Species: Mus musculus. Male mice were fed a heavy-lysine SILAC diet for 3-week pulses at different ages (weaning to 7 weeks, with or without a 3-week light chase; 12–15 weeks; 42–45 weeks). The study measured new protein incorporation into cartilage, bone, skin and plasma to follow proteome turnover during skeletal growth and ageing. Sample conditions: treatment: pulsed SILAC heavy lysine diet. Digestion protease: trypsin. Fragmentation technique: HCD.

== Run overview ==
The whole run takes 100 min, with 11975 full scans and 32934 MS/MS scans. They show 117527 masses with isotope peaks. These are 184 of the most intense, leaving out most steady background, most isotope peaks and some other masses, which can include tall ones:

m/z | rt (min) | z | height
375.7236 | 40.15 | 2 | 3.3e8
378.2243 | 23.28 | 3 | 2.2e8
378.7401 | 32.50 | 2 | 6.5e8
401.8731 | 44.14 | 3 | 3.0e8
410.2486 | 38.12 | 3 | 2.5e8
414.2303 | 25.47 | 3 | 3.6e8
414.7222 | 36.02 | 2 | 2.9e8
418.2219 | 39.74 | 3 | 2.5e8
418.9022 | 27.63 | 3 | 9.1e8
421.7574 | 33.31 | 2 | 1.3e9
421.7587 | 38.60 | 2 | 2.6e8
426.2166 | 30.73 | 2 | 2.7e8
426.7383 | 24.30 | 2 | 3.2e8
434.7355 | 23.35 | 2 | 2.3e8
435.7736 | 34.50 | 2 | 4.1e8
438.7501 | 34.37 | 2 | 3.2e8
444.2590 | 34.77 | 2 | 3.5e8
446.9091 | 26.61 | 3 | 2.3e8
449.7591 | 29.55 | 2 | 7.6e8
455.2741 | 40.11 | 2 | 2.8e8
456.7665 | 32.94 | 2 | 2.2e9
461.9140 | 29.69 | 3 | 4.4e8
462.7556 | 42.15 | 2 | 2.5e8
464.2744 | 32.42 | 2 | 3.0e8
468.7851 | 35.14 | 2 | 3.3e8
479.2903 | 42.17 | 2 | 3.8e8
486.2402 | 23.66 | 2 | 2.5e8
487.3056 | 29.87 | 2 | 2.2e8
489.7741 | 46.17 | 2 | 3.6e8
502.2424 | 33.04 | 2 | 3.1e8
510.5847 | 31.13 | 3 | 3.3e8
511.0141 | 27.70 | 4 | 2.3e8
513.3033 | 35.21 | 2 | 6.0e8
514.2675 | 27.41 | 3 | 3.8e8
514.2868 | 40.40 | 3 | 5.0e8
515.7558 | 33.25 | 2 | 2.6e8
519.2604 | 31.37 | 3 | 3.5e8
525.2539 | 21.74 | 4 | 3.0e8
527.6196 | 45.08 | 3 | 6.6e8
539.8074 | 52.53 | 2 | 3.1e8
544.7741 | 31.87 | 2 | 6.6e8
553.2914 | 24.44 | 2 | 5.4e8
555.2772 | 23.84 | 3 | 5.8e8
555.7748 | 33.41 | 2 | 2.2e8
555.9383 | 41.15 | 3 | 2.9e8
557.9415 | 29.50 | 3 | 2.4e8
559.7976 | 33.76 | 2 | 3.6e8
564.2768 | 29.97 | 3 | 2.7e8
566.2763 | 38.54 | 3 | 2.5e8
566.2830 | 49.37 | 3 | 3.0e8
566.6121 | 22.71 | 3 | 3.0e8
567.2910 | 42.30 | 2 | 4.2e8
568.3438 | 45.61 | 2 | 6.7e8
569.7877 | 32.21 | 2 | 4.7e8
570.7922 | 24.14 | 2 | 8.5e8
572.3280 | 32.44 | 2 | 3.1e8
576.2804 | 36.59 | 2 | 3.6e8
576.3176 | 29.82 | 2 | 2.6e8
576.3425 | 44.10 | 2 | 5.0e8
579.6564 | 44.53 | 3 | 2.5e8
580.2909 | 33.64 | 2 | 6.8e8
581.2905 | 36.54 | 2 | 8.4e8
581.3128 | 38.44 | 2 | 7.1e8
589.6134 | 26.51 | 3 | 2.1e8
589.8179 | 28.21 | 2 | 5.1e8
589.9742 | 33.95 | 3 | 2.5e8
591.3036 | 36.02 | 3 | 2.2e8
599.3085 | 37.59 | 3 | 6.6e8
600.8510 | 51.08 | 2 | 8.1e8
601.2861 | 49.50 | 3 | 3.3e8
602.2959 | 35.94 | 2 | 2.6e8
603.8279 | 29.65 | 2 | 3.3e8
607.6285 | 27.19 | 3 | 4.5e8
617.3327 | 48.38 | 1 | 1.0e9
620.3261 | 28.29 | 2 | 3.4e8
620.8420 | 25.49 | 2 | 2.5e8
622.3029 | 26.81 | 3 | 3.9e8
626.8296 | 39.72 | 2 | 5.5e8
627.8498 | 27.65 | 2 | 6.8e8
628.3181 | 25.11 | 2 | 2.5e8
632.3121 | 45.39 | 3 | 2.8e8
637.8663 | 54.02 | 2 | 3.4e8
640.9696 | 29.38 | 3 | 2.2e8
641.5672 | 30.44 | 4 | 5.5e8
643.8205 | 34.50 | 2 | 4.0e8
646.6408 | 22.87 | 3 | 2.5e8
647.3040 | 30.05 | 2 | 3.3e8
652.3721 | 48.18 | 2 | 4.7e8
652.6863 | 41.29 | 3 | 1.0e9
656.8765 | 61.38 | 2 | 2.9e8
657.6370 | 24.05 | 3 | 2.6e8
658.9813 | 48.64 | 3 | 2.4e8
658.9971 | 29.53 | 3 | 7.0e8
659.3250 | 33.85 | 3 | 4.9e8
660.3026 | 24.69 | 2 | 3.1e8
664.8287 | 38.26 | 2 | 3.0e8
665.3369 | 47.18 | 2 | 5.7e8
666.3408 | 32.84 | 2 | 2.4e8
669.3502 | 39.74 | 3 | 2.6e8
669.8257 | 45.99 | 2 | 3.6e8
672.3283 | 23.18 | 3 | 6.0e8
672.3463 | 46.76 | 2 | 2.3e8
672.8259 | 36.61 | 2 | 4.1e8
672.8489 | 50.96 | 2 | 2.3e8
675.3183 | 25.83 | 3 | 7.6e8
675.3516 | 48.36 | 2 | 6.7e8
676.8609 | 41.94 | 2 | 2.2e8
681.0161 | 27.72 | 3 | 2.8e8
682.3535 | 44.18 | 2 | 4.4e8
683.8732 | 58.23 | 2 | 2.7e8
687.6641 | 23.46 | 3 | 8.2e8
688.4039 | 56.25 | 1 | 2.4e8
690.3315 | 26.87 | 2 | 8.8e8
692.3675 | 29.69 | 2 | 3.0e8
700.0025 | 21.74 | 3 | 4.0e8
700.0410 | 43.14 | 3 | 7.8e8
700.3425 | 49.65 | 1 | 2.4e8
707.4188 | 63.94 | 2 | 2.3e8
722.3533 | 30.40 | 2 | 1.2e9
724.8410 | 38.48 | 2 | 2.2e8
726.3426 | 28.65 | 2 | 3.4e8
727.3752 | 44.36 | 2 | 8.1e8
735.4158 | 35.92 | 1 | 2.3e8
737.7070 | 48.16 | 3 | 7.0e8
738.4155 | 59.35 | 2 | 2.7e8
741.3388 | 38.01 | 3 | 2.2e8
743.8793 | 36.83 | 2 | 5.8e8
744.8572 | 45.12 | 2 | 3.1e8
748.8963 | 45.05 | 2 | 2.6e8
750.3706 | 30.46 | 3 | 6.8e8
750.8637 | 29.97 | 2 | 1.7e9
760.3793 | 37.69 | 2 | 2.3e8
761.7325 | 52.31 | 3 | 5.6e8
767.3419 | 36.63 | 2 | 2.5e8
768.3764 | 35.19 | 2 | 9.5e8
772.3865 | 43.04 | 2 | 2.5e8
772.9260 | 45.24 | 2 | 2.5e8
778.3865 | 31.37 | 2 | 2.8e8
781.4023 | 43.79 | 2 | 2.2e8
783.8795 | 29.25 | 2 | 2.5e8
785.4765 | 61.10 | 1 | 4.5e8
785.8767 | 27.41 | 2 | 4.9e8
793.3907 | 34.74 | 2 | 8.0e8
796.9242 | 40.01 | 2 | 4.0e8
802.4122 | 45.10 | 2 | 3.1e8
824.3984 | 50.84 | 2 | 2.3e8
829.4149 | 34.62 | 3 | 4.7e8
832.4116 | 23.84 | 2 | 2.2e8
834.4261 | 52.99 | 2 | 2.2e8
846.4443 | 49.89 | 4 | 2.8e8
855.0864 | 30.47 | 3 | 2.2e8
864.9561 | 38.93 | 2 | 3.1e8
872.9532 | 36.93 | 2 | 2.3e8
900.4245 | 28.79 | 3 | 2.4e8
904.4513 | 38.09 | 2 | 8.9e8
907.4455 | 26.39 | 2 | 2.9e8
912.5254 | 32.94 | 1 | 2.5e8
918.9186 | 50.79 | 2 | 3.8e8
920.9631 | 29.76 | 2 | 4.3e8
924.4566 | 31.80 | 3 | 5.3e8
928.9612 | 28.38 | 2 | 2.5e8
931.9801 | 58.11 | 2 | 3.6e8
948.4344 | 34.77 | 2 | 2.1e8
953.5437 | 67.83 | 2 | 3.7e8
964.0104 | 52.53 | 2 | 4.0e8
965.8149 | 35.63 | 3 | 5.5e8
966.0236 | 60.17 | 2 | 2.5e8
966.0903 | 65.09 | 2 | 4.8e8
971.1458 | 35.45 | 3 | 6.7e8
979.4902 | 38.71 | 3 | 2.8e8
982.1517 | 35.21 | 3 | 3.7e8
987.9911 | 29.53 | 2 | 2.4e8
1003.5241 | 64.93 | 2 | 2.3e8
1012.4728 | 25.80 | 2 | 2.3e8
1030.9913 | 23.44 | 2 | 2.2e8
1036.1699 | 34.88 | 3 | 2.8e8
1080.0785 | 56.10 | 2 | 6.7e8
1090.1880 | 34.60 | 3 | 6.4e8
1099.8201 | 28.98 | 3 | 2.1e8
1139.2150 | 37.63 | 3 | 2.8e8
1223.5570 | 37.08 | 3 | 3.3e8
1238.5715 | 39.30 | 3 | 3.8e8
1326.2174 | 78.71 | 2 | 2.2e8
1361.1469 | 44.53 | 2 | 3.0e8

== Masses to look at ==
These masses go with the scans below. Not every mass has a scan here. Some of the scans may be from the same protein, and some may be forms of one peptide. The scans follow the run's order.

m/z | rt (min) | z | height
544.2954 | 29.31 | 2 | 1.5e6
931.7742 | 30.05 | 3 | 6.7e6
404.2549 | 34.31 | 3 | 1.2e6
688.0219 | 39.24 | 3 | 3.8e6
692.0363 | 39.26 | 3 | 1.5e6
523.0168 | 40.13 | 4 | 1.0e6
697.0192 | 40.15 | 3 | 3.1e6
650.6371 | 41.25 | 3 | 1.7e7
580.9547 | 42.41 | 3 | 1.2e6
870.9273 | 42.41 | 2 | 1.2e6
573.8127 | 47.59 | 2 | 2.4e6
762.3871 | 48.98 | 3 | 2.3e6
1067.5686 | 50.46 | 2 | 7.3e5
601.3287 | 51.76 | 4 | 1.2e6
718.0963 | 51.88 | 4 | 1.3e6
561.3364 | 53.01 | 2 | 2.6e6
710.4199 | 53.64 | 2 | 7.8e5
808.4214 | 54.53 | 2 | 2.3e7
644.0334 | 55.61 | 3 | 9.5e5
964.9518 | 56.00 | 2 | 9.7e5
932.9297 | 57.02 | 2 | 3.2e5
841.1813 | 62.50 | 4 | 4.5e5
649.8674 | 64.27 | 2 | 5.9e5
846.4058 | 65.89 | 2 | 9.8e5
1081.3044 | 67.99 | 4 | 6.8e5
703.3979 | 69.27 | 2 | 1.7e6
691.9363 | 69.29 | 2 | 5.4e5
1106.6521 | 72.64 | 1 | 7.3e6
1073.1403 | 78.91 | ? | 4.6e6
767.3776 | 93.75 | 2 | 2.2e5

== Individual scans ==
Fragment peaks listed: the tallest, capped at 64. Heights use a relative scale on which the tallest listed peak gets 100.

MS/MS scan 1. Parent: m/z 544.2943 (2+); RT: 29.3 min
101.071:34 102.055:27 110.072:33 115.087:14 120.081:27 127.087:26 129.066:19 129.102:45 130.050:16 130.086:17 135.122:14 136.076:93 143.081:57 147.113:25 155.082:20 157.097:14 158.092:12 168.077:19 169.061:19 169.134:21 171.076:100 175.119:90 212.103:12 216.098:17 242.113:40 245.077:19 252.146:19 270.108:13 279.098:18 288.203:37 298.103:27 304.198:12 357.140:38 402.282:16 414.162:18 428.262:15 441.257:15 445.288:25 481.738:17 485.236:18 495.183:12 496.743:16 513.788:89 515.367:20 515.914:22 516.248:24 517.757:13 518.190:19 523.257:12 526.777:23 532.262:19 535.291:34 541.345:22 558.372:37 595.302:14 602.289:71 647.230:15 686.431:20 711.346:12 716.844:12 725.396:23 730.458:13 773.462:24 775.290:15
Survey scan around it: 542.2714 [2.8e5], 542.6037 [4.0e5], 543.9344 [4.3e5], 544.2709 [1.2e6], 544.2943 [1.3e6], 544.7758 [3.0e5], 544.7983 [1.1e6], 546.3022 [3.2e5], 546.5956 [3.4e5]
Assignments:
101.071 a1
102.055 immonium E
158.092 a2
168.077 b2-H2O
169.061 b2-NH3
175.119 y1
288.203 y2
298.103 b3-NH3
428.262 y3-NH3
445.288 y3
535.291 p-H2O++
541.345 y4-NH3
558.372 y4
686.431 y5
773.462 y6
Top candidate: QGESQLR[+0.9840]IR
Conf.: fairly confident
Protein: Titin (Ttn, A2ASS6)

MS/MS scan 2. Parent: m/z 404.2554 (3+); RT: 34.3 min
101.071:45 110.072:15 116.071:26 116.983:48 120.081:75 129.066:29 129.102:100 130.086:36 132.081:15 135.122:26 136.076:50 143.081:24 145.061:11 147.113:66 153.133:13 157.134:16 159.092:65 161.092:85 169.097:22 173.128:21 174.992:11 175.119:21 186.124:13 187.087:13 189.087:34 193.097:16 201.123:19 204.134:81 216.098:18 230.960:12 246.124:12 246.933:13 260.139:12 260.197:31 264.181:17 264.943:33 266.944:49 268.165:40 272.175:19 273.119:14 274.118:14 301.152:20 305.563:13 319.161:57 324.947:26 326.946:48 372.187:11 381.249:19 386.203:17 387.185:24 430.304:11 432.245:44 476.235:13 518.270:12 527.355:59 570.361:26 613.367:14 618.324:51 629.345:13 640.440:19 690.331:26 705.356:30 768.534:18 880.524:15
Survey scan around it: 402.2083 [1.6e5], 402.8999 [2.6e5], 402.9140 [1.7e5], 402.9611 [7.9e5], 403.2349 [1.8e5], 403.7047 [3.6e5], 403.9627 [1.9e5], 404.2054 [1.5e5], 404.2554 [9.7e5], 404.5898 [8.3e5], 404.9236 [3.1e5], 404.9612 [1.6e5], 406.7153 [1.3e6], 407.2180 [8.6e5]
Assignments:
101.071 a2
129.066 b2
129.102 y1-H2O
130.086 y1-NH3
147.113 y1
216.098 b3
260.197 y2
264.181 y5++
268.165 int(PAV)
273.119 int(GSQ)
372.187 int(GSQV)
381.249 int(IPAV)
430.304 y4
527.355 y5
570.361 y11++
640.440 y6
768.534 y7
Top candidate: AGSQVKIPAVIK
Conf.: confident
Protein: Titin (Ttn, A2ASS6)

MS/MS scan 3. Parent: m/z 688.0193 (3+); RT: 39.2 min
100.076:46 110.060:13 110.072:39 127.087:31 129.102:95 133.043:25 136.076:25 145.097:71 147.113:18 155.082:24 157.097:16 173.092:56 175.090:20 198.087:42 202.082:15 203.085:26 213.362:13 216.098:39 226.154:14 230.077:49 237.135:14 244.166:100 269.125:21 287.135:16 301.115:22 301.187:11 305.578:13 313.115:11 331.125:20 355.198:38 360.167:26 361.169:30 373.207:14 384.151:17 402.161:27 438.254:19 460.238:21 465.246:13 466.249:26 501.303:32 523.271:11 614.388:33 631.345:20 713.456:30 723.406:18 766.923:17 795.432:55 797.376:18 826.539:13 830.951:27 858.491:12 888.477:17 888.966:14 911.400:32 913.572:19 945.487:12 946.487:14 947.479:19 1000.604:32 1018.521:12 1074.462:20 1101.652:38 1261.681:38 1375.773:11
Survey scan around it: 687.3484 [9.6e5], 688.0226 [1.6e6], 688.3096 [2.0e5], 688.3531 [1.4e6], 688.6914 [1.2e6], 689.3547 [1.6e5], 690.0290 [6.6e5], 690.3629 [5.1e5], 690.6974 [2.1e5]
Assignments:
129.102 y1-H2O
133.043 immonium C(cam)
145.097 a2
147.113 y1
155.082 b2-H2O
173.092 b2
198.087 int(TN-H2O)
202.082 int(ND-CO)
216.098 int(TN)
226.154 y2-H2O
230.077 int(ND)
244.166 y2
269.125 b3-H2O
287.135 b3
301.115 int(NDA)
313.115 int(TND-H2O)
331.125 int(TND)
355.198 y3-H2O
373.207 y3
384.151 b4-H2O
402.161 b4
501.303 y4
614.388 y5
631.345 y11++
713.456 y6
723.406 y13++
766.923 y14++
795.432 y15++
826.539 y7
830.951 y16++
913.572 y8
945.487 y18++
1000.604 y9
1101.652 y10
1261.681 y11
Top candidate: ATNDAGSALC[+57.0215]TSSIVIKEPK
Conf.: confident
Protein: Titin (Ttn, A2ASS6)

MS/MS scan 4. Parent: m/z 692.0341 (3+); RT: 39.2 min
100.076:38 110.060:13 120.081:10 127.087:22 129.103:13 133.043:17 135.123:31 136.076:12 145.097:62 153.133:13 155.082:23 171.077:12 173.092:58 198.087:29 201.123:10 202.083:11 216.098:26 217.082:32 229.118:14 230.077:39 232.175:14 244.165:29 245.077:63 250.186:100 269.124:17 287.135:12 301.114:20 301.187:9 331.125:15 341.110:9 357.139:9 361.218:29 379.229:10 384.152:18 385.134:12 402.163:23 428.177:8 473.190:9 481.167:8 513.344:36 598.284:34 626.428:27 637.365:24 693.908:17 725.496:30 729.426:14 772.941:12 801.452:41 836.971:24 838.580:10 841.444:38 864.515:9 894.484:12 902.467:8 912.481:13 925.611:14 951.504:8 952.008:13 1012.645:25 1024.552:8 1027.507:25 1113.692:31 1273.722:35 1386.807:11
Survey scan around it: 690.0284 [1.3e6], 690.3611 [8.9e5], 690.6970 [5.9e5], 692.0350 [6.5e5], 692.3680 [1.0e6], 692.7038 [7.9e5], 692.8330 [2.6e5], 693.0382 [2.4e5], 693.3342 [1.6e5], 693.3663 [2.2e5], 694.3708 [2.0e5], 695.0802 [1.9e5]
Against scan 3, the neutral mass is about 12.04 Da heavier. Shared peaks include scan 3's b2, b3 and b4. Shifted by that mass: scan 3's y4 to 513.344, y5 to 626.428, y6 to 725.496, y7 to 838.580, y8 to 925.611.
Assignments:
133.043 immonium C(cam)
135.123 y1-H2O
145.097 a2
153.133 y1
155.082 b2-H2O
173.092 b2
198.087 int(TN-H2O)
201.123 int(SI)
202.083 int(ND-CO)
216.098 int(TN)
230.077 int(ND)
232.175 y2-H2O
250.186 y2
269.124 b3-H2O
287.135 b3
301.114 int(NDA)
331.125 int(TND)
361.218 y3-H2O
379.229 y3
384.152 b4-H2O
385.134 b4-NH3
402.163 b4
513.344 y4
626.428 y5
637.365 y11++
693.908 y12++
725.496 y6
729.426 y13++
772.941 y14++
801.452 y15++
836.971 y16++
838.580 y7
894.484 y17++
925.611 y8
951.504 y18++
952.008 y18++ isotope
1012.645 y9
1113.692 y10
1273.722 y11
1386.807 y12
Top candidate: ATNDAGSALC[+57.0215]TSSIVIK[+6.0201]EPK[+6.0201]
Conf.: confident
Protein: Titin (Ttn, A2ASS6)

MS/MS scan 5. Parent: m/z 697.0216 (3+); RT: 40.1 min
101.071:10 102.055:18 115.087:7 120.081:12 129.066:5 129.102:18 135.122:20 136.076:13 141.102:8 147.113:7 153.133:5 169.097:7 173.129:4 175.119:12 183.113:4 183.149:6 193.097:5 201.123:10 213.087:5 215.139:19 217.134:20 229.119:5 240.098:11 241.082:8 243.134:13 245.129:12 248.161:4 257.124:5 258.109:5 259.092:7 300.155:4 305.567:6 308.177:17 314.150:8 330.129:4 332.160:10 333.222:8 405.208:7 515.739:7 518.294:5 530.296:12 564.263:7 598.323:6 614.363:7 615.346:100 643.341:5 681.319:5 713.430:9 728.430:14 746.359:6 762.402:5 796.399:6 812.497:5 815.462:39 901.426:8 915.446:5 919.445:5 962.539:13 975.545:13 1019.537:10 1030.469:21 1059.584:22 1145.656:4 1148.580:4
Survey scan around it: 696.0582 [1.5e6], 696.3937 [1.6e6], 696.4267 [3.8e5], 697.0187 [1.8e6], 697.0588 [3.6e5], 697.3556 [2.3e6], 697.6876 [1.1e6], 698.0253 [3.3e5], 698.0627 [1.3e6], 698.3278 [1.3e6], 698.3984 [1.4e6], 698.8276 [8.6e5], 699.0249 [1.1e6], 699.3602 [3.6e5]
Assignments:
102.055 immonium E
120.081 immonium F
129.102 b2++
173.129 int(SL-CO)
175.119 y1
183.113 int(SL-H2O)
201.123 int(SL)
215.139 int(LT)
217.134 int(PF-CO)
240.098 int(GEA-H2O)
241.082 int(EE-H2O)
245.129 int(PF)
258.109 int(GEA)
259.092 int(EE)
308.177 y5++
314.150 int(PFS-H2O)
330.129 int(EAE)
332.160 int(PFS)
405.208 y3
515.739 b9++
518.294 y4
530.296 y9++
564.263 b10++
598.323 y5-NH3
615.346 y5
643.341 b6
681.319 b12++
728.430 y6
815.462 y7
901.426 b8
962.539 y8
1030.469 b9
1059.584 y9
Top candidate: KKGEAEEEEPFSLPLTER
Conf.: confident
Protein: Titin (Ttn, A2ASS6)

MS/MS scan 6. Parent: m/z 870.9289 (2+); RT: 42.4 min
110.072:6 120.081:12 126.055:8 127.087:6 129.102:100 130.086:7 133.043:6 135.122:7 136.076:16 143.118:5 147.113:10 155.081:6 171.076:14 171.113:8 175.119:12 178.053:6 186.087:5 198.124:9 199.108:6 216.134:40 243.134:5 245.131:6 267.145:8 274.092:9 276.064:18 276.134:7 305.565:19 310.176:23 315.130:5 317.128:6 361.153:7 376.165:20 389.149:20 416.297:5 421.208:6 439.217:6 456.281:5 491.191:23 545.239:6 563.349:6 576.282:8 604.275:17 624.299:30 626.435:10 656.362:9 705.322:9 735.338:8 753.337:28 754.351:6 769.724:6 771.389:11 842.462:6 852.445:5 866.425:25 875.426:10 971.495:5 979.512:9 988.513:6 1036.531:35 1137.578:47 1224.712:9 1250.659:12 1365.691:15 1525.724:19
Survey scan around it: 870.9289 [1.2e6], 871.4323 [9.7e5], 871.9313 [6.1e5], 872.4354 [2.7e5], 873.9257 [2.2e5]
Assignments:
129.102 y1-H2O
130.086 y1-NH3
133.043 immonium C(cam)
136.076 immonium Y
143.118 int(GL-CO)
147.113 y1
171.113 int(GL)
186.087 int(GQ)
198.124 b2-H2O
199.108 b2-NH3
216.134 b2
243.134 int(IE)
276.064 int(C[+57.0215]D)
310.176 y2
315.130 int(EGQ)
376.165 b3
389.149 int(C[+57.0215]DI)
421.208 y3-H2O
439.217 y3
491.191 b4
576.282 a5
604.275 b5
624.299 y5
705.322 b6
753.337 y6
754.351 y13-H2O++
866.425 y7
875.426 b8
979.512 y8
988.513 b9
1036.531 y9
1137.578 y10
1250.659 y11
1365.691 y12
1525.724 y13
Top candidate: SKC[+57.0215]DITGLIEGQEYK
Conf.: confident
Protein: Titin (Ttn, A2ASS6)

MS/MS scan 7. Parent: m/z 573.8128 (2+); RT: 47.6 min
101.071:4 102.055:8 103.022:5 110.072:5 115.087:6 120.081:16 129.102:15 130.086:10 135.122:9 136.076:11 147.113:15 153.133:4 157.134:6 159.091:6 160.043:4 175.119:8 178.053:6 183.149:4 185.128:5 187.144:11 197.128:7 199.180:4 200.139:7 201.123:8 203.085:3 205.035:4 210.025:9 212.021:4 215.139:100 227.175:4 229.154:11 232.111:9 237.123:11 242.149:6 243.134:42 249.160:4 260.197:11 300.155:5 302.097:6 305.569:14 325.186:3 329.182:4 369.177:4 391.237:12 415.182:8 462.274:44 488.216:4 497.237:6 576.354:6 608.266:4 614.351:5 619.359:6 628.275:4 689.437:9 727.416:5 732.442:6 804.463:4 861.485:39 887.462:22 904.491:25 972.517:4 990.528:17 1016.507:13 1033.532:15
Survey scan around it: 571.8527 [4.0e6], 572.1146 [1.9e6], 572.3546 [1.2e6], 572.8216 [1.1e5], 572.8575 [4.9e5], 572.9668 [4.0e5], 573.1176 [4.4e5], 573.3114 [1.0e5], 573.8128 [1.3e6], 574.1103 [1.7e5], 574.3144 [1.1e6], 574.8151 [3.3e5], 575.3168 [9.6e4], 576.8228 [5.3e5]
Assignments:
102.055 immonium E
129.102 y1-H2O
130.086 y1-NH3
147.113 y1
203.085 int(AM)
215.139 a2
243.134 b2
260.197 y2
300.155 b3
302.097 int(EGD)
391.237 y3
415.182 b4
462.274 y4
619.359 y5
732.442 y6
887.462 y8-NH3
904.491 y8
1016.507 y9-NH3
1033.532 y9
Top candidate: IEGDLR[+0.9840]AMLK
Conf.: fairly confident
Protein: Titin (Ttn, A2ASS6)

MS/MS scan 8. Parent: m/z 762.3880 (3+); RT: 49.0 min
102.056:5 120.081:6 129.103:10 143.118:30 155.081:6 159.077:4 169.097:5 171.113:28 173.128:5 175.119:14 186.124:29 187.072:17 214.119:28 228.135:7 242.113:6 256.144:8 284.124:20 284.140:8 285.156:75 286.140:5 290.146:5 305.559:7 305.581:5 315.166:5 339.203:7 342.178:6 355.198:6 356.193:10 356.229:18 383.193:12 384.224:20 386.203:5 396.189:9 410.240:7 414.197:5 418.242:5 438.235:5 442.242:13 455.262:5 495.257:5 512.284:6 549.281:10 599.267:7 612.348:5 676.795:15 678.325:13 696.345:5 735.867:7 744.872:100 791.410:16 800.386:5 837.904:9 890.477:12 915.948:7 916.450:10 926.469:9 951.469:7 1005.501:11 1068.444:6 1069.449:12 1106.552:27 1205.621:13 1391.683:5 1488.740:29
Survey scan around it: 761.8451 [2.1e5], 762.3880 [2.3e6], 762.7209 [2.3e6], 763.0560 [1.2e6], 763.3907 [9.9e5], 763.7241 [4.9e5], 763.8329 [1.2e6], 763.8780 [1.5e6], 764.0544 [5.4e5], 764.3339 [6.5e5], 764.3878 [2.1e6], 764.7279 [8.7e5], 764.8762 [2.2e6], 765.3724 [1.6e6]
Assignments:
102.056 immonium E
143.118 a2
155.081 int(PG)
159.077 int(GE-CO)
171.113 b2
175.119 y1
186.124 int(VN-CO)
187.072 int(GE)
214.119 int(VN)
228.135 int(VAG)
284.124 int(GEP)
285.156 b3
286.140 int(VGE)
290.146 y2
342.178 int(NVAG)
356.229 a4
383.193 int(VGEP)
384.224 b4
418.242 y3
438.235 b5-NH3
455.262 b5
495.257 b6-NH3
512.284 b6
549.281 y4
599.267 int(PGEVTD)
678.325 y5
696.345 y12++
735.867 y13-H2O++
744.872 y13++
791.410 y6
800.386 y14-H2O++
837.904 y15++
890.477 y7
915.948 y17++
916.450 y17++ isotope
951.469 y18++
1005.501 y8
1106.552 y9
1205.621 y10
1391.683 y12
1488.740 y13
Top candidate: AVNVAGVGEPGEVTDVIEMKDR
Conf.: confident
Protein: Titin (Ttn, A2ASS6)

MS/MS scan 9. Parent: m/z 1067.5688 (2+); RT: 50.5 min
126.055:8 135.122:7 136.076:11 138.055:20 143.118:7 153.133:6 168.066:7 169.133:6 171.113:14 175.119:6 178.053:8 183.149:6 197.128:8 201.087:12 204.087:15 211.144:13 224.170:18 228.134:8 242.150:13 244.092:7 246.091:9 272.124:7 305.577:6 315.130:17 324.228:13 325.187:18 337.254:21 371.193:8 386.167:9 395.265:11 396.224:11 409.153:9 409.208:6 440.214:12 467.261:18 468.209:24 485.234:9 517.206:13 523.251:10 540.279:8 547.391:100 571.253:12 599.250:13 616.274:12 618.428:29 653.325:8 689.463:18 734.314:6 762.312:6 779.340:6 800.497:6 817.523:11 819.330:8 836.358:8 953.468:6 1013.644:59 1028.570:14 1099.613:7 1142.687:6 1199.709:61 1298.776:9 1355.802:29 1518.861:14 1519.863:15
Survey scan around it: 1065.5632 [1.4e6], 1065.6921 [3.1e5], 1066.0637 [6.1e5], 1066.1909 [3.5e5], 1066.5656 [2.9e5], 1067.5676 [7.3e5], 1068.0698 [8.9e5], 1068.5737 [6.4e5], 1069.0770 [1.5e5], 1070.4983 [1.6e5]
Assignments:
135.122 y1-H2O
136.076 immonium Y
143.118 a2
153.133 y1
169.133 int(PV-CO)
171.113 b2
183.149 int(PI-CO)
197.128 int(PV)
201.087 int(AE)
211.144 int(PI)
224.170 y2
228.134 int(VQ)
242.150 b3
244.092 int(EN)
246.091 int(NM)
272.124 int(AAE)
315.130 int(AEN)
324.228 int(PII)
325.187 int(PVQ)
337.254 y3
371.193 b4
386.167 int(AAEN)
395.265 int(APII)
396.224 int(PVQA)
409.153 int(NMY)
467.261 int(PVQAA)
468.209 b5-NH3
485.234 b5
547.391 y5
599.250 b6-NH3
616.274 b6
618.428 y6
689.463 y7
762.312 b7-NH3
779.340 b7
800.497 y8-NH3
817.523 y8
819.330 b8-NH3
836.358 b8
1013.644 y10
1142.687 y11
1199.709 y12
1298.776 y13
1355.802 y14
1518.861 y15
1519.863 y15 isotope
Top candidate: VAAENMYGVGEPVQAAPIIAK[+6.0201]
Conf.: confident
Protein: Titin (Ttn, A2ASS6)

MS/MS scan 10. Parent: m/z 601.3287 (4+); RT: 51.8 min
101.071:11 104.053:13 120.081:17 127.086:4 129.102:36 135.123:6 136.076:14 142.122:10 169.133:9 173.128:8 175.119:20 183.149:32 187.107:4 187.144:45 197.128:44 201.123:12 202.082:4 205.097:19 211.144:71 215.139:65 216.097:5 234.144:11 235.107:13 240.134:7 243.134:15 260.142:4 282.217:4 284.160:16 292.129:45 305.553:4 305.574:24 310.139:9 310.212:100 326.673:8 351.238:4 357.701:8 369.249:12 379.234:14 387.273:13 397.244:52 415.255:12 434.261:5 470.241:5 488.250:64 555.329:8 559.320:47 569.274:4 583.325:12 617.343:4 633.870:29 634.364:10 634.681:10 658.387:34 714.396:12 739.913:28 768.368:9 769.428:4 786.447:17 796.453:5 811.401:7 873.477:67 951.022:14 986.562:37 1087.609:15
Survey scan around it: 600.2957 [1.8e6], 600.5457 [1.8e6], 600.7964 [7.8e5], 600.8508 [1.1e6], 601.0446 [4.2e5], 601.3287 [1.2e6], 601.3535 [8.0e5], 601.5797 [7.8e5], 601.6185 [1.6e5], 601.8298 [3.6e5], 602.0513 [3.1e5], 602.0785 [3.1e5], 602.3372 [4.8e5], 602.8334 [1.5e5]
Assignments:
104.053 immonium M
175.119 y1
215.139 a2
243.134 b2
357.701 y6++
617.343 y5
633.870 y11++
714.396 y6
739.913 y13++
796.453 y14++
811.401 b7
951.022 y17++
Top candidate: LEMKPPDIPDSRVPIPTMPIR
Conf.: fairly confident
Protein: Titin (Ttn, A2ASS6)
Another precursor seems to contribute: ITLSQVGDVLR, 2+, precursor 600.85. Ions: y3 387.273, b4 415.255, y5 559.320, y6 658.387, y7 786.447, y8 873.477, y9 986.562, y10 1087.609

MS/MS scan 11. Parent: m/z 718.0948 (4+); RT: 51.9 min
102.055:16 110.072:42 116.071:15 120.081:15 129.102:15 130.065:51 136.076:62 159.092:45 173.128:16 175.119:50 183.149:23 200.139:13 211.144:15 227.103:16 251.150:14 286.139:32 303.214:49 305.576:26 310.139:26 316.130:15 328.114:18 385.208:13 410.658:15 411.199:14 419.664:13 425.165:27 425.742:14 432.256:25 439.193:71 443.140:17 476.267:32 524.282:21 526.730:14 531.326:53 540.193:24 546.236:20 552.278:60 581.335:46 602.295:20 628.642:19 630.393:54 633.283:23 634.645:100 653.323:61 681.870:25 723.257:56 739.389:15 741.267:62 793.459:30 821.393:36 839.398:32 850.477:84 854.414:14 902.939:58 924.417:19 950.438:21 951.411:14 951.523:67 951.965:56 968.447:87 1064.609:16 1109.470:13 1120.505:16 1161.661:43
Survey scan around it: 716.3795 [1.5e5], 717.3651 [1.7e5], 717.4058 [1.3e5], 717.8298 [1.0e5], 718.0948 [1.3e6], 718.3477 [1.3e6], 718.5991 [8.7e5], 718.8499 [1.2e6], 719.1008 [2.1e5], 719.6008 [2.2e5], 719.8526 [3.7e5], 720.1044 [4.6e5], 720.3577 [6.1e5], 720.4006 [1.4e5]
Assignments:
102.055 immonium E
110.072 immonium H
136.076 immonium Y
159.092 immonium W
175.119 y1
183.149 int(PL-CO)
211.144 int(PL)
227.103 int(EP)
251.150 int(HL)
303.214 y2
310.139 int(PPD)
316.130 int(WE)
328.114 int(PDD)
411.199 b7-H2O++
425.165 int(PPDD)
425.742 y7++
432.256 y3
439.193 b4
443.140 int(PDDD)
476.267 y8++
524.282 a5
531.326 y4
540.193 int(PPDDD)
552.278 b5
581.335 y10++
602.295 y17+++
630.393 y5
634.645 y18+++
653.323 b6
681.870 y13++
739.389 y14++
793.459 y6
821.393 b7-H2O
839.398 b7
850.477 y7
854.414 y16++
902.939 y17++
950.438 b8-H2O
951.523 y8
968.447 b8
1064.609 y9
1161.661 y10
Top candidate: DSVHLTWEPPDDDGGSPLTGYVVEKR
Conf.: confident
Protein: Titin (Ttn, A2ASS6)

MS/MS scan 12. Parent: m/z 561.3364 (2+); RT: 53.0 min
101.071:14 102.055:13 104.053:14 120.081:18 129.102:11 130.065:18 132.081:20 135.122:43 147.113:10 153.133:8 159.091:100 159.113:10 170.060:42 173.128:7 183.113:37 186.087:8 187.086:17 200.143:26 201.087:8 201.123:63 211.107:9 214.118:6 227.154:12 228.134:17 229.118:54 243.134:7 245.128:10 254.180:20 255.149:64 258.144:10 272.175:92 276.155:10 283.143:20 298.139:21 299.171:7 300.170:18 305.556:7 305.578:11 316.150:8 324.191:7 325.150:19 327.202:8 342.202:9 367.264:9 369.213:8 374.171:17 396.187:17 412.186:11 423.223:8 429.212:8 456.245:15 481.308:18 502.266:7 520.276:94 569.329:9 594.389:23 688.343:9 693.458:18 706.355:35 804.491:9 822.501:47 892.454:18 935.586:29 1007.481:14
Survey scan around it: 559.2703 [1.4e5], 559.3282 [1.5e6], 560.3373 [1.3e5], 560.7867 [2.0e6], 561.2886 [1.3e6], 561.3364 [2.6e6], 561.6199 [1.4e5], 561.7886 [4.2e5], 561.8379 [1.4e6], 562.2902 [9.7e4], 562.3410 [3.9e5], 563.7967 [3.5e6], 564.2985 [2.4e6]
Assignments:
102.055 immonium E
135.122 y1-H2O
153.133 y1
159.091 immonium W
254.180 y2
272.175 a2
300.170 b2
324.191 int(LEV-H2O)
327.202 int(VIN)
342.202 int(LEV)
367.264 y3
429.212 b3
456.245 int(EVIN)
481.308 y4
594.389 y5
693.458 y6
804.491 y7-H2O
822.501 y7
935.586 y8
Top candidate: WLEVINITK[+6.0201]
Conf.: confident
Protein: Titin (Ttn, A2ASS6)

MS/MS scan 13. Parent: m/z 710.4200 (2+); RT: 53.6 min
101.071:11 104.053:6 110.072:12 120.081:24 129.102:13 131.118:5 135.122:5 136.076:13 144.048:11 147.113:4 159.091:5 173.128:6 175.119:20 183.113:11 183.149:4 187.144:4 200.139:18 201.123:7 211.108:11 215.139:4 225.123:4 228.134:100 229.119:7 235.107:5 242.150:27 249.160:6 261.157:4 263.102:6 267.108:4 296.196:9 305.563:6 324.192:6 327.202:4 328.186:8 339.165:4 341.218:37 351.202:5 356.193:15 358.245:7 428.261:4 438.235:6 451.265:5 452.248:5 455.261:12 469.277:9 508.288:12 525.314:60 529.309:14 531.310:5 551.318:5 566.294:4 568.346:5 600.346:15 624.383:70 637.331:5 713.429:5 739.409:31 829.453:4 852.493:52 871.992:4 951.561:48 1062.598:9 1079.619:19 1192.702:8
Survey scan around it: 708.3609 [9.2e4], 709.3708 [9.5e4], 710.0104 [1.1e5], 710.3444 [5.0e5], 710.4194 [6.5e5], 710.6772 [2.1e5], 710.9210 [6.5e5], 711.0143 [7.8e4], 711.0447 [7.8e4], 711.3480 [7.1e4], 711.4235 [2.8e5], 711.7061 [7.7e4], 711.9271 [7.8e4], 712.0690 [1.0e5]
Assignments:
101.071 immonium Q
175.119 y1
200.139 a2
201.123 int(ID-CO)
211.108 b2-NH3
228.134 b2
229.119 int(ID)
242.150 int(LQ)
324.192 b3-NH3
328.186 int(VID)
341.218 b3
351.202 int(VPGP)
356.193 int(NLQ)
428.261 y4
451.265 b4-H2O
452.248 b4-NH3
455.261 int(NLQV)
469.277 b4
508.288 y5-NH3
525.314 y5
531.310 y10-H2O++
551.318 b5-NH3
568.346 b5
624.383 y6
739.409 y7
852.493 y8
951.561 y9
1062.598 y10-NH3
1079.619 y10
1192.702 y11
Top candidate: INLQVIDVPGPVR
Conf.: confident
Protein: Titin (Ttn, A2ASS6)

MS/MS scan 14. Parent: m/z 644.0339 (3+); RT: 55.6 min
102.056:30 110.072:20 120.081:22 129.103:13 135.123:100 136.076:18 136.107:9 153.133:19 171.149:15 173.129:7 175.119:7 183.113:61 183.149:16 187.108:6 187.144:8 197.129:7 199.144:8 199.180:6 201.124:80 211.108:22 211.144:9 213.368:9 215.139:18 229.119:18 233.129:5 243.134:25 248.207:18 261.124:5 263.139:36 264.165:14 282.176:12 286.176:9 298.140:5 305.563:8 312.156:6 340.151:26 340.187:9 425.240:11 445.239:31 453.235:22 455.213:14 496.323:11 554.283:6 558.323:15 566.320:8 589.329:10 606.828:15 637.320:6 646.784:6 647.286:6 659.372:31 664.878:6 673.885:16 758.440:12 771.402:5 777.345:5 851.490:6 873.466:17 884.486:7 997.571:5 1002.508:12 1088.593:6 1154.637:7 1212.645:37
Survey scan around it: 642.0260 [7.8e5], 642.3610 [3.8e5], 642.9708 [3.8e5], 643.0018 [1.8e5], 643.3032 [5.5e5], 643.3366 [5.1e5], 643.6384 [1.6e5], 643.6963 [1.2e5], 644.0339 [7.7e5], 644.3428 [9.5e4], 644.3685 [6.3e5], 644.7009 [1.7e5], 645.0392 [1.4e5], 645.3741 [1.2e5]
Assignments:
102.056 a1
135.123 y1-H2O
136.076 immonium Y
136.107 y1-NH3
153.133 y1
183.149 int(PI-CO)
187.144 int(TI-CO)
197.129 int(TI-H2O)
201.124 a2
211.108 b2-H2O
211.144 int(PI)
215.139 int(TI)
229.119 b2
243.134 int(EL)
248.207 int(LK[+6.0201])
264.165 y2-H2O
282.176 y2
340.151 b3-H2O
340.187 int(PIE)
445.239 y3
453.235 b4-H2O
455.213 int(PIED)
554.283 int(PIEDV)
558.323 y4
566.320 b5-H2O
606.828 y10++
659.372 y5
664.878 y11-H2O++
673.885 y11++
758.440 y6
851.490 y14++
873.466 y7
1002.508 y8
1154.637 b10-H2O
1212.645 y10
Top candidate: EVELLK[+6.0201]PIEDVTIYEK[+6.0201]
Conf.: confident
Protein: Titin (Ttn, A2ASS6)

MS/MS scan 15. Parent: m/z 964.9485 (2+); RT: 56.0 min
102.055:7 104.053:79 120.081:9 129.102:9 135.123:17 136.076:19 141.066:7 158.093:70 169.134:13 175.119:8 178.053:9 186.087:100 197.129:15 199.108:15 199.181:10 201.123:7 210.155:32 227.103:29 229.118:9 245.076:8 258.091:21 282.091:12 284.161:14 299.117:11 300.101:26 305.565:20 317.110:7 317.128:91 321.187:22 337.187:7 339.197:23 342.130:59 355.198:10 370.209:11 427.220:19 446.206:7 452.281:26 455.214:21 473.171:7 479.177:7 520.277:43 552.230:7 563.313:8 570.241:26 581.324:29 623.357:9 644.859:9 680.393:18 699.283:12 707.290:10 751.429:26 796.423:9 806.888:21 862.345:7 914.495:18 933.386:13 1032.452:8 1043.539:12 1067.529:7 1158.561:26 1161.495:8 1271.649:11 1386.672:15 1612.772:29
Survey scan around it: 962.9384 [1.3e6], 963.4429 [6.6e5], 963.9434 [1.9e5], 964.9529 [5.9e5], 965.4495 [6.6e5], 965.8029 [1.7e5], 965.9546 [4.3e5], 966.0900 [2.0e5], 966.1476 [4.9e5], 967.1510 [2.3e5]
Assignments:
102.055 immonium E
104.053 immonium M
135.123 y1-H2O
136.076 immonium Y
158.093 a2
186.087 b2
199.108 int(PE-CO)
201.123 int(DI-CO)
210.155 y2
227.103 int(PE)
229.118 int(DI)
245.076 int(ED)
299.117 b3-H2O
300.101 b3-NH3
317.128 b3
321.187 y3-H2O
339.197 y3
342.130 int(PED)
452.281 y4
455.214 int(PEDI)
473.171 int(MPED)
479.177 int(DEYA)
563.313 y5-H2O
570.241 int(PEDID)
581.324 y5
680.393 y6
699.283 int(PEDIDE)
751.429 y7
806.888 y14++
914.495 y8
1043.539 y9
1158.561 y10
1271.649 y11
1386.672 y12
1612.772 y14
Top candidate: NAMPEDIDEYAVEIEGK[+6.0201]
Conf.: confident
Protein: Titin (Ttn, A2ASS6)

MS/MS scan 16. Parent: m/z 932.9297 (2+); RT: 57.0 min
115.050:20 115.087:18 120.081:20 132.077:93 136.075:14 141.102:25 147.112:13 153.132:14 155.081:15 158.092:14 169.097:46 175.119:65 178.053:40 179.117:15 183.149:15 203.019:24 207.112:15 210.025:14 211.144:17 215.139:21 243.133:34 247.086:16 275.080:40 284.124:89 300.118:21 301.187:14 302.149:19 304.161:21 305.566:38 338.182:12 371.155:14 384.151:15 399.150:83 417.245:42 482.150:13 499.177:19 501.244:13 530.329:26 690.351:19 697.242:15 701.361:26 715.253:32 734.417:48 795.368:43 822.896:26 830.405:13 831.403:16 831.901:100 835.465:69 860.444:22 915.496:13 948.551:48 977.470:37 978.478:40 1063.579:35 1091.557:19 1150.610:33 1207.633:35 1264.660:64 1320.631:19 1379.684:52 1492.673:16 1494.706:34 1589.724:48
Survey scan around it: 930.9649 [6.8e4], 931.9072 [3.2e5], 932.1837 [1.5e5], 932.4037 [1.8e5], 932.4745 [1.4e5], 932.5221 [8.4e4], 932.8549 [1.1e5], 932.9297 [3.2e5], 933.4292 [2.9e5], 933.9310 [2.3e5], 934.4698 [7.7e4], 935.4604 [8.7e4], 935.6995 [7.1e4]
Assignments:
115.050 int(GG)
120.081 immonium F
141.102 int(PA-CO)
158.092 y1-NH3
169.097 int(PA)
175.119 y1
215.139 int(IT)
243.133 int(IE)
284.124 int(DPA)
300.118 b3
304.161 y2
371.155 b4
399.150 int(DPAD)
417.245 y3
530.329 y4
697.242 b8-H2O
715.253 b8
734.417 y6
822.896 y16-H2O++
831.901 y16++
835.465 y7
948.551 y8
1063.579 y9
1150.610 y10
1207.633 y11
1264.660 y12
1379.684 y13
1494.706 y14
Top candidate: SDPADDGGSDITGFIIER
Conf.: confident
Protein: Titin (Ttn, A2ASS6)

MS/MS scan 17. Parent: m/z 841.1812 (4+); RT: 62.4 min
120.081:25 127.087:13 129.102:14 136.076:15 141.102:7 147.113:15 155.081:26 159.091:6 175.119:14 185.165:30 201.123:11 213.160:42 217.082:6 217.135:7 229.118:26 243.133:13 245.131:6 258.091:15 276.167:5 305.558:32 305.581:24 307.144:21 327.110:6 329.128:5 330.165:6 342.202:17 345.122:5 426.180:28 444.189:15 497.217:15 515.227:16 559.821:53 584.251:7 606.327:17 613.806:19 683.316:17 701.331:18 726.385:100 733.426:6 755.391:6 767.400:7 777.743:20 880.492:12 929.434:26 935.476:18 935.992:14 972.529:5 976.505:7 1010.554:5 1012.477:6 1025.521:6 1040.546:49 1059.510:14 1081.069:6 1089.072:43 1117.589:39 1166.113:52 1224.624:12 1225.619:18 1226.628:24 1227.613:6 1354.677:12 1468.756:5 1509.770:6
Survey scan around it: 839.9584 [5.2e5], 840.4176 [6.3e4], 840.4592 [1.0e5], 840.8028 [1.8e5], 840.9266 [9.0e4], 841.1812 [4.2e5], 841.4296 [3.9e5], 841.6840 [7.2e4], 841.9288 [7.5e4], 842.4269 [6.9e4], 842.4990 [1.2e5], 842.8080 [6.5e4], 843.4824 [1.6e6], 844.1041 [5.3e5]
Assignments:
120.081 immonium F
127.087 int(PG-CO)
129.102 y1-H2O
141.102 a2
147.113 y1
155.081 int(PG)
185.165 int(VL-CO)
201.123 int(LD-CO)
213.160 int(VL)
217.082 int(DT)
229.118 int(LD)
258.091 int(PC[+57.0215])
307.144 y2
327.110 int(PC[+57.0215]S-H2O)
329.128 b3
330.165 int(LDT)
345.122 int(PC[+57.0215]S)
444.189 int(PC[+57.0215]SV)
497.217 b5-H2O
515.227 b5
559.821 y9++
584.251 b6-H2O
606.327 y5
683.316 b7-H2O
701.331 b7
726.385 y18+++
755.391 y12++
777.743 y20+++
929.434 b9
935.476 y15++
1012.477 b10-H2O
1040.546 y17++
1089.072 y18++
1117.589 y19++
1166.113 y20++
1509.770 y12
Top candidate: APC[+57.0215]SVSVLDTPGPPINFVFEDIRKDSVLC[+57.0215]K picked at isotope +1
Conf.: fairly confident
Protein: Titin (Ttn, A2ASS6)

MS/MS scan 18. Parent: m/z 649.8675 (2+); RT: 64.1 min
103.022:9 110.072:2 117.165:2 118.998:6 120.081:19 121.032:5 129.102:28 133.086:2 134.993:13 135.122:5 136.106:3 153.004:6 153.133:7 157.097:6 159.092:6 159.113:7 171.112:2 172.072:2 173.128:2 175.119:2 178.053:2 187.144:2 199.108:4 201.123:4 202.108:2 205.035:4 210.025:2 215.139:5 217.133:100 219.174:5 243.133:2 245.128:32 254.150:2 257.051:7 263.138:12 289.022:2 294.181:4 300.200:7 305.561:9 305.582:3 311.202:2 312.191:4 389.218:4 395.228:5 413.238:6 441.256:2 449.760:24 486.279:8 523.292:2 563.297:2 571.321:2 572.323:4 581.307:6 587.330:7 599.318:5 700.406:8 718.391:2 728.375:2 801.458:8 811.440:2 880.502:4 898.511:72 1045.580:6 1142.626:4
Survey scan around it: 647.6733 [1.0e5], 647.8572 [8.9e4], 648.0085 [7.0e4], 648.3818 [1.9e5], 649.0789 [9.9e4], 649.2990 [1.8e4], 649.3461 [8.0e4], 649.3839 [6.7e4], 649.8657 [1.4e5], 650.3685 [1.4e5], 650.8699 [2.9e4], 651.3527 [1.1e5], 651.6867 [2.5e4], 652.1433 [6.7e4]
Assignments:
120.081 immonium F
129.102 a2
135.122 y1-H2O
136.106 y1-NH3
153.133 y1
157.097 b2
159.092 immonium W
171.112 int(PT-CO)
187.144 int(TL-CO)
199.108 int(PT)
215.139 int(TL)
217.133 int(PF-CO)
245.128 int(PF)
254.150 b3
294.181 int(PTL-H2O)
300.200 y2
312.191 int(PTL)
413.238 int(PTLT)
449.760 y7++
486.279 y3
523.292 y8++
571.321 a6
581.307 b6-H2O
587.330 y4
599.318 b6
700.406 y5
801.458 y6
880.502 y7-H2O
898.511 y7
1045.580 y8
1142.626 y9
Top candidate: GVPFPTLTWFK[+6.0201]
Conf.: confident
Protein: Titin (Ttn, A2ASS6)

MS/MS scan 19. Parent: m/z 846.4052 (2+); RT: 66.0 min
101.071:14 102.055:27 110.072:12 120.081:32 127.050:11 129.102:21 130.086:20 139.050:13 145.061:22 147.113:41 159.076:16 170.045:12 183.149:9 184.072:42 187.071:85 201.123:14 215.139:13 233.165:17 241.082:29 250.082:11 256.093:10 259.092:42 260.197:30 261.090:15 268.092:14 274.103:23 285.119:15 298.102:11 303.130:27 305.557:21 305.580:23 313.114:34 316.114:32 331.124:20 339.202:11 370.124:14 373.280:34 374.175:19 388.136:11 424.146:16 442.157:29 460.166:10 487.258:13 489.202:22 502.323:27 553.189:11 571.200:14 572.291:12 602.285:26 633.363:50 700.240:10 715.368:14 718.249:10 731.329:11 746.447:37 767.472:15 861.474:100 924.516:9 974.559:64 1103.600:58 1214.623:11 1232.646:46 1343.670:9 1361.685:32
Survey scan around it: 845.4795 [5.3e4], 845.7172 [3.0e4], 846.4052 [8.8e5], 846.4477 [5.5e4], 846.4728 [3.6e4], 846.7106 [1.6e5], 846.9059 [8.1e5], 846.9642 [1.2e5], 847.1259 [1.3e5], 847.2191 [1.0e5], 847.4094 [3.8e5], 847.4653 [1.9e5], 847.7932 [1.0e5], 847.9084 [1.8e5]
Assignments:
102.055 immonium E
127.050 b2-H2O
129.102 y1-H2O
130.086 y1-NH3
145.061 b2
147.113 y1
159.076 int(GE-CO)
184.072 b3-H2O
187.071 int(GE)
241.082 int(EE-H2O)
256.093 int(SGE-H2O)
259.092 int(EE)
260.197 y2
261.090 int(ME)
274.103 int(SGE)
298.102 int(GEE-H2O)
303.130 a4
313.114 b4-H2O
316.114 int(GEE)
331.124 b4
370.124 int(EEE-H2O)
373.280 y3
374.175 int(IME)
388.136 int(EEE)
442.157 b5-H2O
460.166 b5
487.258 int(IMEL)
489.202 int(DIME)
502.323 y4
571.200 b6-H2O
633.363 y5
700.240 b7-H2O
718.249 b7
746.447 y6
861.474 y7
974.559 y8
1103.600 y9
1214.623 y10-H2O
1232.646 y10
1343.670 y11-H2O
1361.685 y11
Top candidate: GSGEEEEIDIMELLK
Conf.: confident
Protein: Titin (Ttn, A2ASS6)

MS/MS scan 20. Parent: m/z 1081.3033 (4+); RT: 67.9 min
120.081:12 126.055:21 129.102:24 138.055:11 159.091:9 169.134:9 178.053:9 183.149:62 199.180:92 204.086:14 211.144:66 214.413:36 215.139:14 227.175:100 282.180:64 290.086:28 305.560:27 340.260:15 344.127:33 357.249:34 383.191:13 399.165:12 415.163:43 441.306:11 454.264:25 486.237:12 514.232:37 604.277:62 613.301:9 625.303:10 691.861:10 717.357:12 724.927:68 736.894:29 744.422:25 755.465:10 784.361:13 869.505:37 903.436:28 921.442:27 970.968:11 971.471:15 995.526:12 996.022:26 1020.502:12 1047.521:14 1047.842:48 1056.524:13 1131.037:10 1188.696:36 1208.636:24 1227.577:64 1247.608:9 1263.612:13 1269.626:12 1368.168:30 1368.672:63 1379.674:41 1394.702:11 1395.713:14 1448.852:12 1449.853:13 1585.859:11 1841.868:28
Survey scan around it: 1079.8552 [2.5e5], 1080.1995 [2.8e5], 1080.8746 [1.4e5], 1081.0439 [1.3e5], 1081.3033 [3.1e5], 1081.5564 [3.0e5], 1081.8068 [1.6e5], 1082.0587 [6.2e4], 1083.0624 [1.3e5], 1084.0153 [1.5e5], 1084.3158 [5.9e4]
Assignments:
120.081 immonium F
129.102 y1-H2O
199.180 a2
227.175 b2
282.180 int(PLA)
340.260 b3
344.127 int(PMD)
357.249 y3
415.163 int(APMD)
441.306 b4
514.232 int(PMDAV)
604.277 int(PPFFD)
613.301 int(PMDAVV)
625.303 int(PLAPMD)
691.861 y12++
717.357 int(PPFFDI)
736.894 b13++
744.422 y7
755.465 b7
869.505 b8
921.442 y17++
970.968 y18++
971.471 y18++ isotope
1020.502 y19++
1047.521 y20-NH3++
1227.577 y23++
1269.626 y11
1368.168 y26++
1368.672 y26++ isotope
1585.859 b14
1841.868 y17
Top candidate: LILTEGKNPPFFDIPLAPMDAVVGESADLEC[+57.0215]HVTGTQPIK picked at isotope +2
Conf.: fairly confident
Protein: Titin (Ttn, A2ASS6)

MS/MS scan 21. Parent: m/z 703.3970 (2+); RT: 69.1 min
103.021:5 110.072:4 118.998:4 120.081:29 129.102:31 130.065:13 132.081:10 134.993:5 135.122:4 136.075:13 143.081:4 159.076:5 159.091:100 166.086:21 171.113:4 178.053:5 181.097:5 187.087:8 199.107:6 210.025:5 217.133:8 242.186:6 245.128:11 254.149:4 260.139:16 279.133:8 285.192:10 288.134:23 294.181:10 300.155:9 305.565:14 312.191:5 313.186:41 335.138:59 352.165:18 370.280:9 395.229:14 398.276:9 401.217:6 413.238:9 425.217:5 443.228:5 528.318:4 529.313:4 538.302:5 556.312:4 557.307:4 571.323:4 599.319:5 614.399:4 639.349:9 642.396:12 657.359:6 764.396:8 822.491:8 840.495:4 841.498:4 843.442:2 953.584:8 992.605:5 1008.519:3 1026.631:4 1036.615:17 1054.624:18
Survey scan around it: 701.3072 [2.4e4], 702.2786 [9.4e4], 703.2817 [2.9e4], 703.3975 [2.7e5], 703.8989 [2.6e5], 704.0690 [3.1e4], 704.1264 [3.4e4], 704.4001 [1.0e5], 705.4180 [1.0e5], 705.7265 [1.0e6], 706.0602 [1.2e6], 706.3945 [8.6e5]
Assignments:
120.081 immonium F
159.091 immonium W
166.086 y1
171.113 int(PT-CO)
181.097 int(PT-H2O)
199.107 int(PT)
217.133 int(PF-CO)
242.186 b2
245.128 int(PF)
254.149 int(GVP)
260.139 int(TW-CO)
285.192 int(KGV)
288.134 int(TW)
294.181 int(PTL-H2O)
312.191 int(PTL)
313.186 b6-NH3++
352.165 y2
370.280 a4
398.276 b4
401.217 int(LTW)
413.238 int(PTLT)
443.228 int(PFPT)
556.312 int(PFPTL)
599.319 int(PTLTW)
614.399 a6
642.396 b6
657.359 int(PFPTLT)
764.396 y6
822.491 b8-H2O
840.495 b8
841.498 b8 isotope
953.584 b9
1008.519 y8
1026.631 a10
1036.615 b10-H2O
1054.624 b10
Top candidate: IKGVPFPTLTWF
Conf.: confident
Protein: Titin (Ttn, A2ASS6)

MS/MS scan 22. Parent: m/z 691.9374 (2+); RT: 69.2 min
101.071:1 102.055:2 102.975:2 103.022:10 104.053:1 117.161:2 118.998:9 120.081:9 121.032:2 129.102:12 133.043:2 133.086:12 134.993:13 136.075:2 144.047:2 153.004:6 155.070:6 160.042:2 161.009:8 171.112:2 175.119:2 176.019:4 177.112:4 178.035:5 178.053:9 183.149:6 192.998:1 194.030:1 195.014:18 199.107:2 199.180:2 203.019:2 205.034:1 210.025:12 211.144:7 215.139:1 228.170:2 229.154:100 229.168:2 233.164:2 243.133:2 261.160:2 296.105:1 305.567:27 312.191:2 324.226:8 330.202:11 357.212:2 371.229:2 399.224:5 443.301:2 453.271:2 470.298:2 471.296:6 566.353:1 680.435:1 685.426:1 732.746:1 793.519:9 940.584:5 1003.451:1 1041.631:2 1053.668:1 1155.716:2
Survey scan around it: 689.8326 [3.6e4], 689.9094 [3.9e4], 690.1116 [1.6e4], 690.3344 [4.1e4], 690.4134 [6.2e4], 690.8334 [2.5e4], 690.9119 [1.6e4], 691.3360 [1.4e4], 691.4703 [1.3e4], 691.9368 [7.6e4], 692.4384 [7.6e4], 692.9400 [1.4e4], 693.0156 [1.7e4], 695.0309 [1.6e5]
Assignments:
102.055 immonium E
120.081 immonium F
171.112 int(TP-CO)
199.107 int(TP)
211.144 b2-NH3
215.139 int(IT)
228.170 b2
229.154 y2
233.164 int(IF-CO)
243.133 int(EL)
261.160 int(IF)
312.191 y3-H2O
324.226 int(LPL)
330.202 y3
357.212 b3
371.229 int(KEL)
453.271 b4-NH3
470.298 b4
471.296 int(PLIF)
680.435 b6
685.426 y6-H2O
793.519 b7
940.584 b8
1053.668 b9
1155.716 y10
Top candidate: VKELPLIFITPL
Conf.: confident
Protein: Titin (Ttn, A2ASS6)

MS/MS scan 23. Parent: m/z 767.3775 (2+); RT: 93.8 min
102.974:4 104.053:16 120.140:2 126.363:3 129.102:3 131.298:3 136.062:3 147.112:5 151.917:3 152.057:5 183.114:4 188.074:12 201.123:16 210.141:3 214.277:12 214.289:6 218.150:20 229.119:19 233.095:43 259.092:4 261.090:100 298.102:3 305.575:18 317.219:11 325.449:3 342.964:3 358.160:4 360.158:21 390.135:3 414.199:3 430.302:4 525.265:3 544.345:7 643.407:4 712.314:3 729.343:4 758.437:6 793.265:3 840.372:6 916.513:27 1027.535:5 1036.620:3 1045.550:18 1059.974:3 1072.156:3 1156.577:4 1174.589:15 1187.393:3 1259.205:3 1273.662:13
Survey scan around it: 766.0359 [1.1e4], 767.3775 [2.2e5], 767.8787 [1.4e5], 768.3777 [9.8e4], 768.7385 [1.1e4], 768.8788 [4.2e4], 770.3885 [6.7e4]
Assignments:
104.053 immonium M
129.102 y1-H2O
147.112 y1
201.123 y2-NH3
218.150 y2
229.119 int(EV)
233.095 a2
259.092 int(EE)
261.090 b2
317.219 y3
358.160 int(EVE)
360.158 b3
430.302 y4
544.345 y5
643.407 y6
758.437 y7
916.513 y9
1027.535 y10-H2O
1045.550 y10
1156.577 y11-H2O
1174.589 y11
1273.662 y12
Top candidate: MEVEEGTDVNIVAK
Conf.: confident
Protein: Titin (Ttn, A2ASS6)

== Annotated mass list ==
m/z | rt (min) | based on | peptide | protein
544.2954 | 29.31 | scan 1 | QGESQLR[+0.9840]IR | Ttn
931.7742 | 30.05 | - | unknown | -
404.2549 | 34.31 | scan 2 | AGSQVKIPAVIK | Ttn
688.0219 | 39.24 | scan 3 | ATNDAGSALC[+57.0215]TSSIVIKEPK | Ttn
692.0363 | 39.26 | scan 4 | ATNDAGSALC[+57.0215]TSSIVIK[+6.0201]EPK[+6.0201] | Ttn
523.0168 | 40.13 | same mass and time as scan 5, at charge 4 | KKGEAEEEEPFSLPLTER | Ttn
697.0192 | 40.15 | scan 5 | KKGEAEEEEPFSLPLTER | Ttn
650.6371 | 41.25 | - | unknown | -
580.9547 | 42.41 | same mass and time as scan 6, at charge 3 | SKC[+57.0215]DITGLIEGQEYK | Ttn
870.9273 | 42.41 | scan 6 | SKC[+57.0215]DITGLIEGQEYK | Ttn
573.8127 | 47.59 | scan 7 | IEGDLR[+0.9840]AMLK | Ttn
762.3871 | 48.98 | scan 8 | AVNVAGVGEPGEVTDVIEMKDR | Ttn
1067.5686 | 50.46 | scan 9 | VAAENMYGVGEPVQAAPIIAK[+6.0201] | Ttn
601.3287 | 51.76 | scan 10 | LEMKPPDIPDSRVPIPTMPIR | Ttn
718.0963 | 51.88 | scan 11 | DSVHLTWEPPDDDGGSPLTGYVVEKR | Ttn
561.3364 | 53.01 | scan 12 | WLEVINITK[+6.0201] | Ttn
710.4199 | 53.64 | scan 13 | INLQVIDVPGPVR | Ttn
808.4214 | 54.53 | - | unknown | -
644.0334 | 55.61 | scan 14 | EVELLK[+6.0201]PIEDVTIYEK[+6.0201] | Ttn
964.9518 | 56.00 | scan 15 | NAMPEDIDEYAVEIEGK[+6.0201] | Ttn
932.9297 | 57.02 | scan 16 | SDPADDGGSDITGFIIER | Ttn
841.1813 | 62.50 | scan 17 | APC[+57.0215]SVSVLDTPGPPINFVFEDIRKDSVLC[+57.0215]K picked at isotope +1 | Ttn
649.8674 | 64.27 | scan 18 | GVPFPTLTWFK[+6.0201] | Ttn
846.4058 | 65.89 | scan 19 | GSGEEEEIDIMELLK | Ttn
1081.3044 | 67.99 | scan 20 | LILTEGKNPPFFDIPLAPMDAVVGESADLEC[+57.0215]HVTGTQPIK picked at isotope +2 | Ttn
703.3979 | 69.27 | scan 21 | IKGVPFPTLTWF | Ttn
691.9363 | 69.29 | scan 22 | VKELPLIFITPL | Ttn
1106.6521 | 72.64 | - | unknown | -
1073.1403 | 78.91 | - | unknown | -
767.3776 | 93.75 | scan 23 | MEVEEGTDVNIVAK | Ttn

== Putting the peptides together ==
- Scans 1, 2, 3, 4, 5, 6, 7, 8, 9, 10, 11, 12, 13, 14, 15, 16, 17, 18, 19, 20, 21, 22 and 23: 22 peptides of Titin (Ttn, A2ASS6). These scans cover residues 9032-9071, 9212-9231, 9441-9450, 9458-9472, 9818-9838, 13157-13173, 13185-13200, 13624-13635, 14871-14883, 15291-15316, 15646-15666, 15878-15886, 16525-16542, 16550-16558, 16581-16610, 17007-17024, 17041-17055, 17613-17624, 17915-17941 and 18286-18307 of its 35213 residues.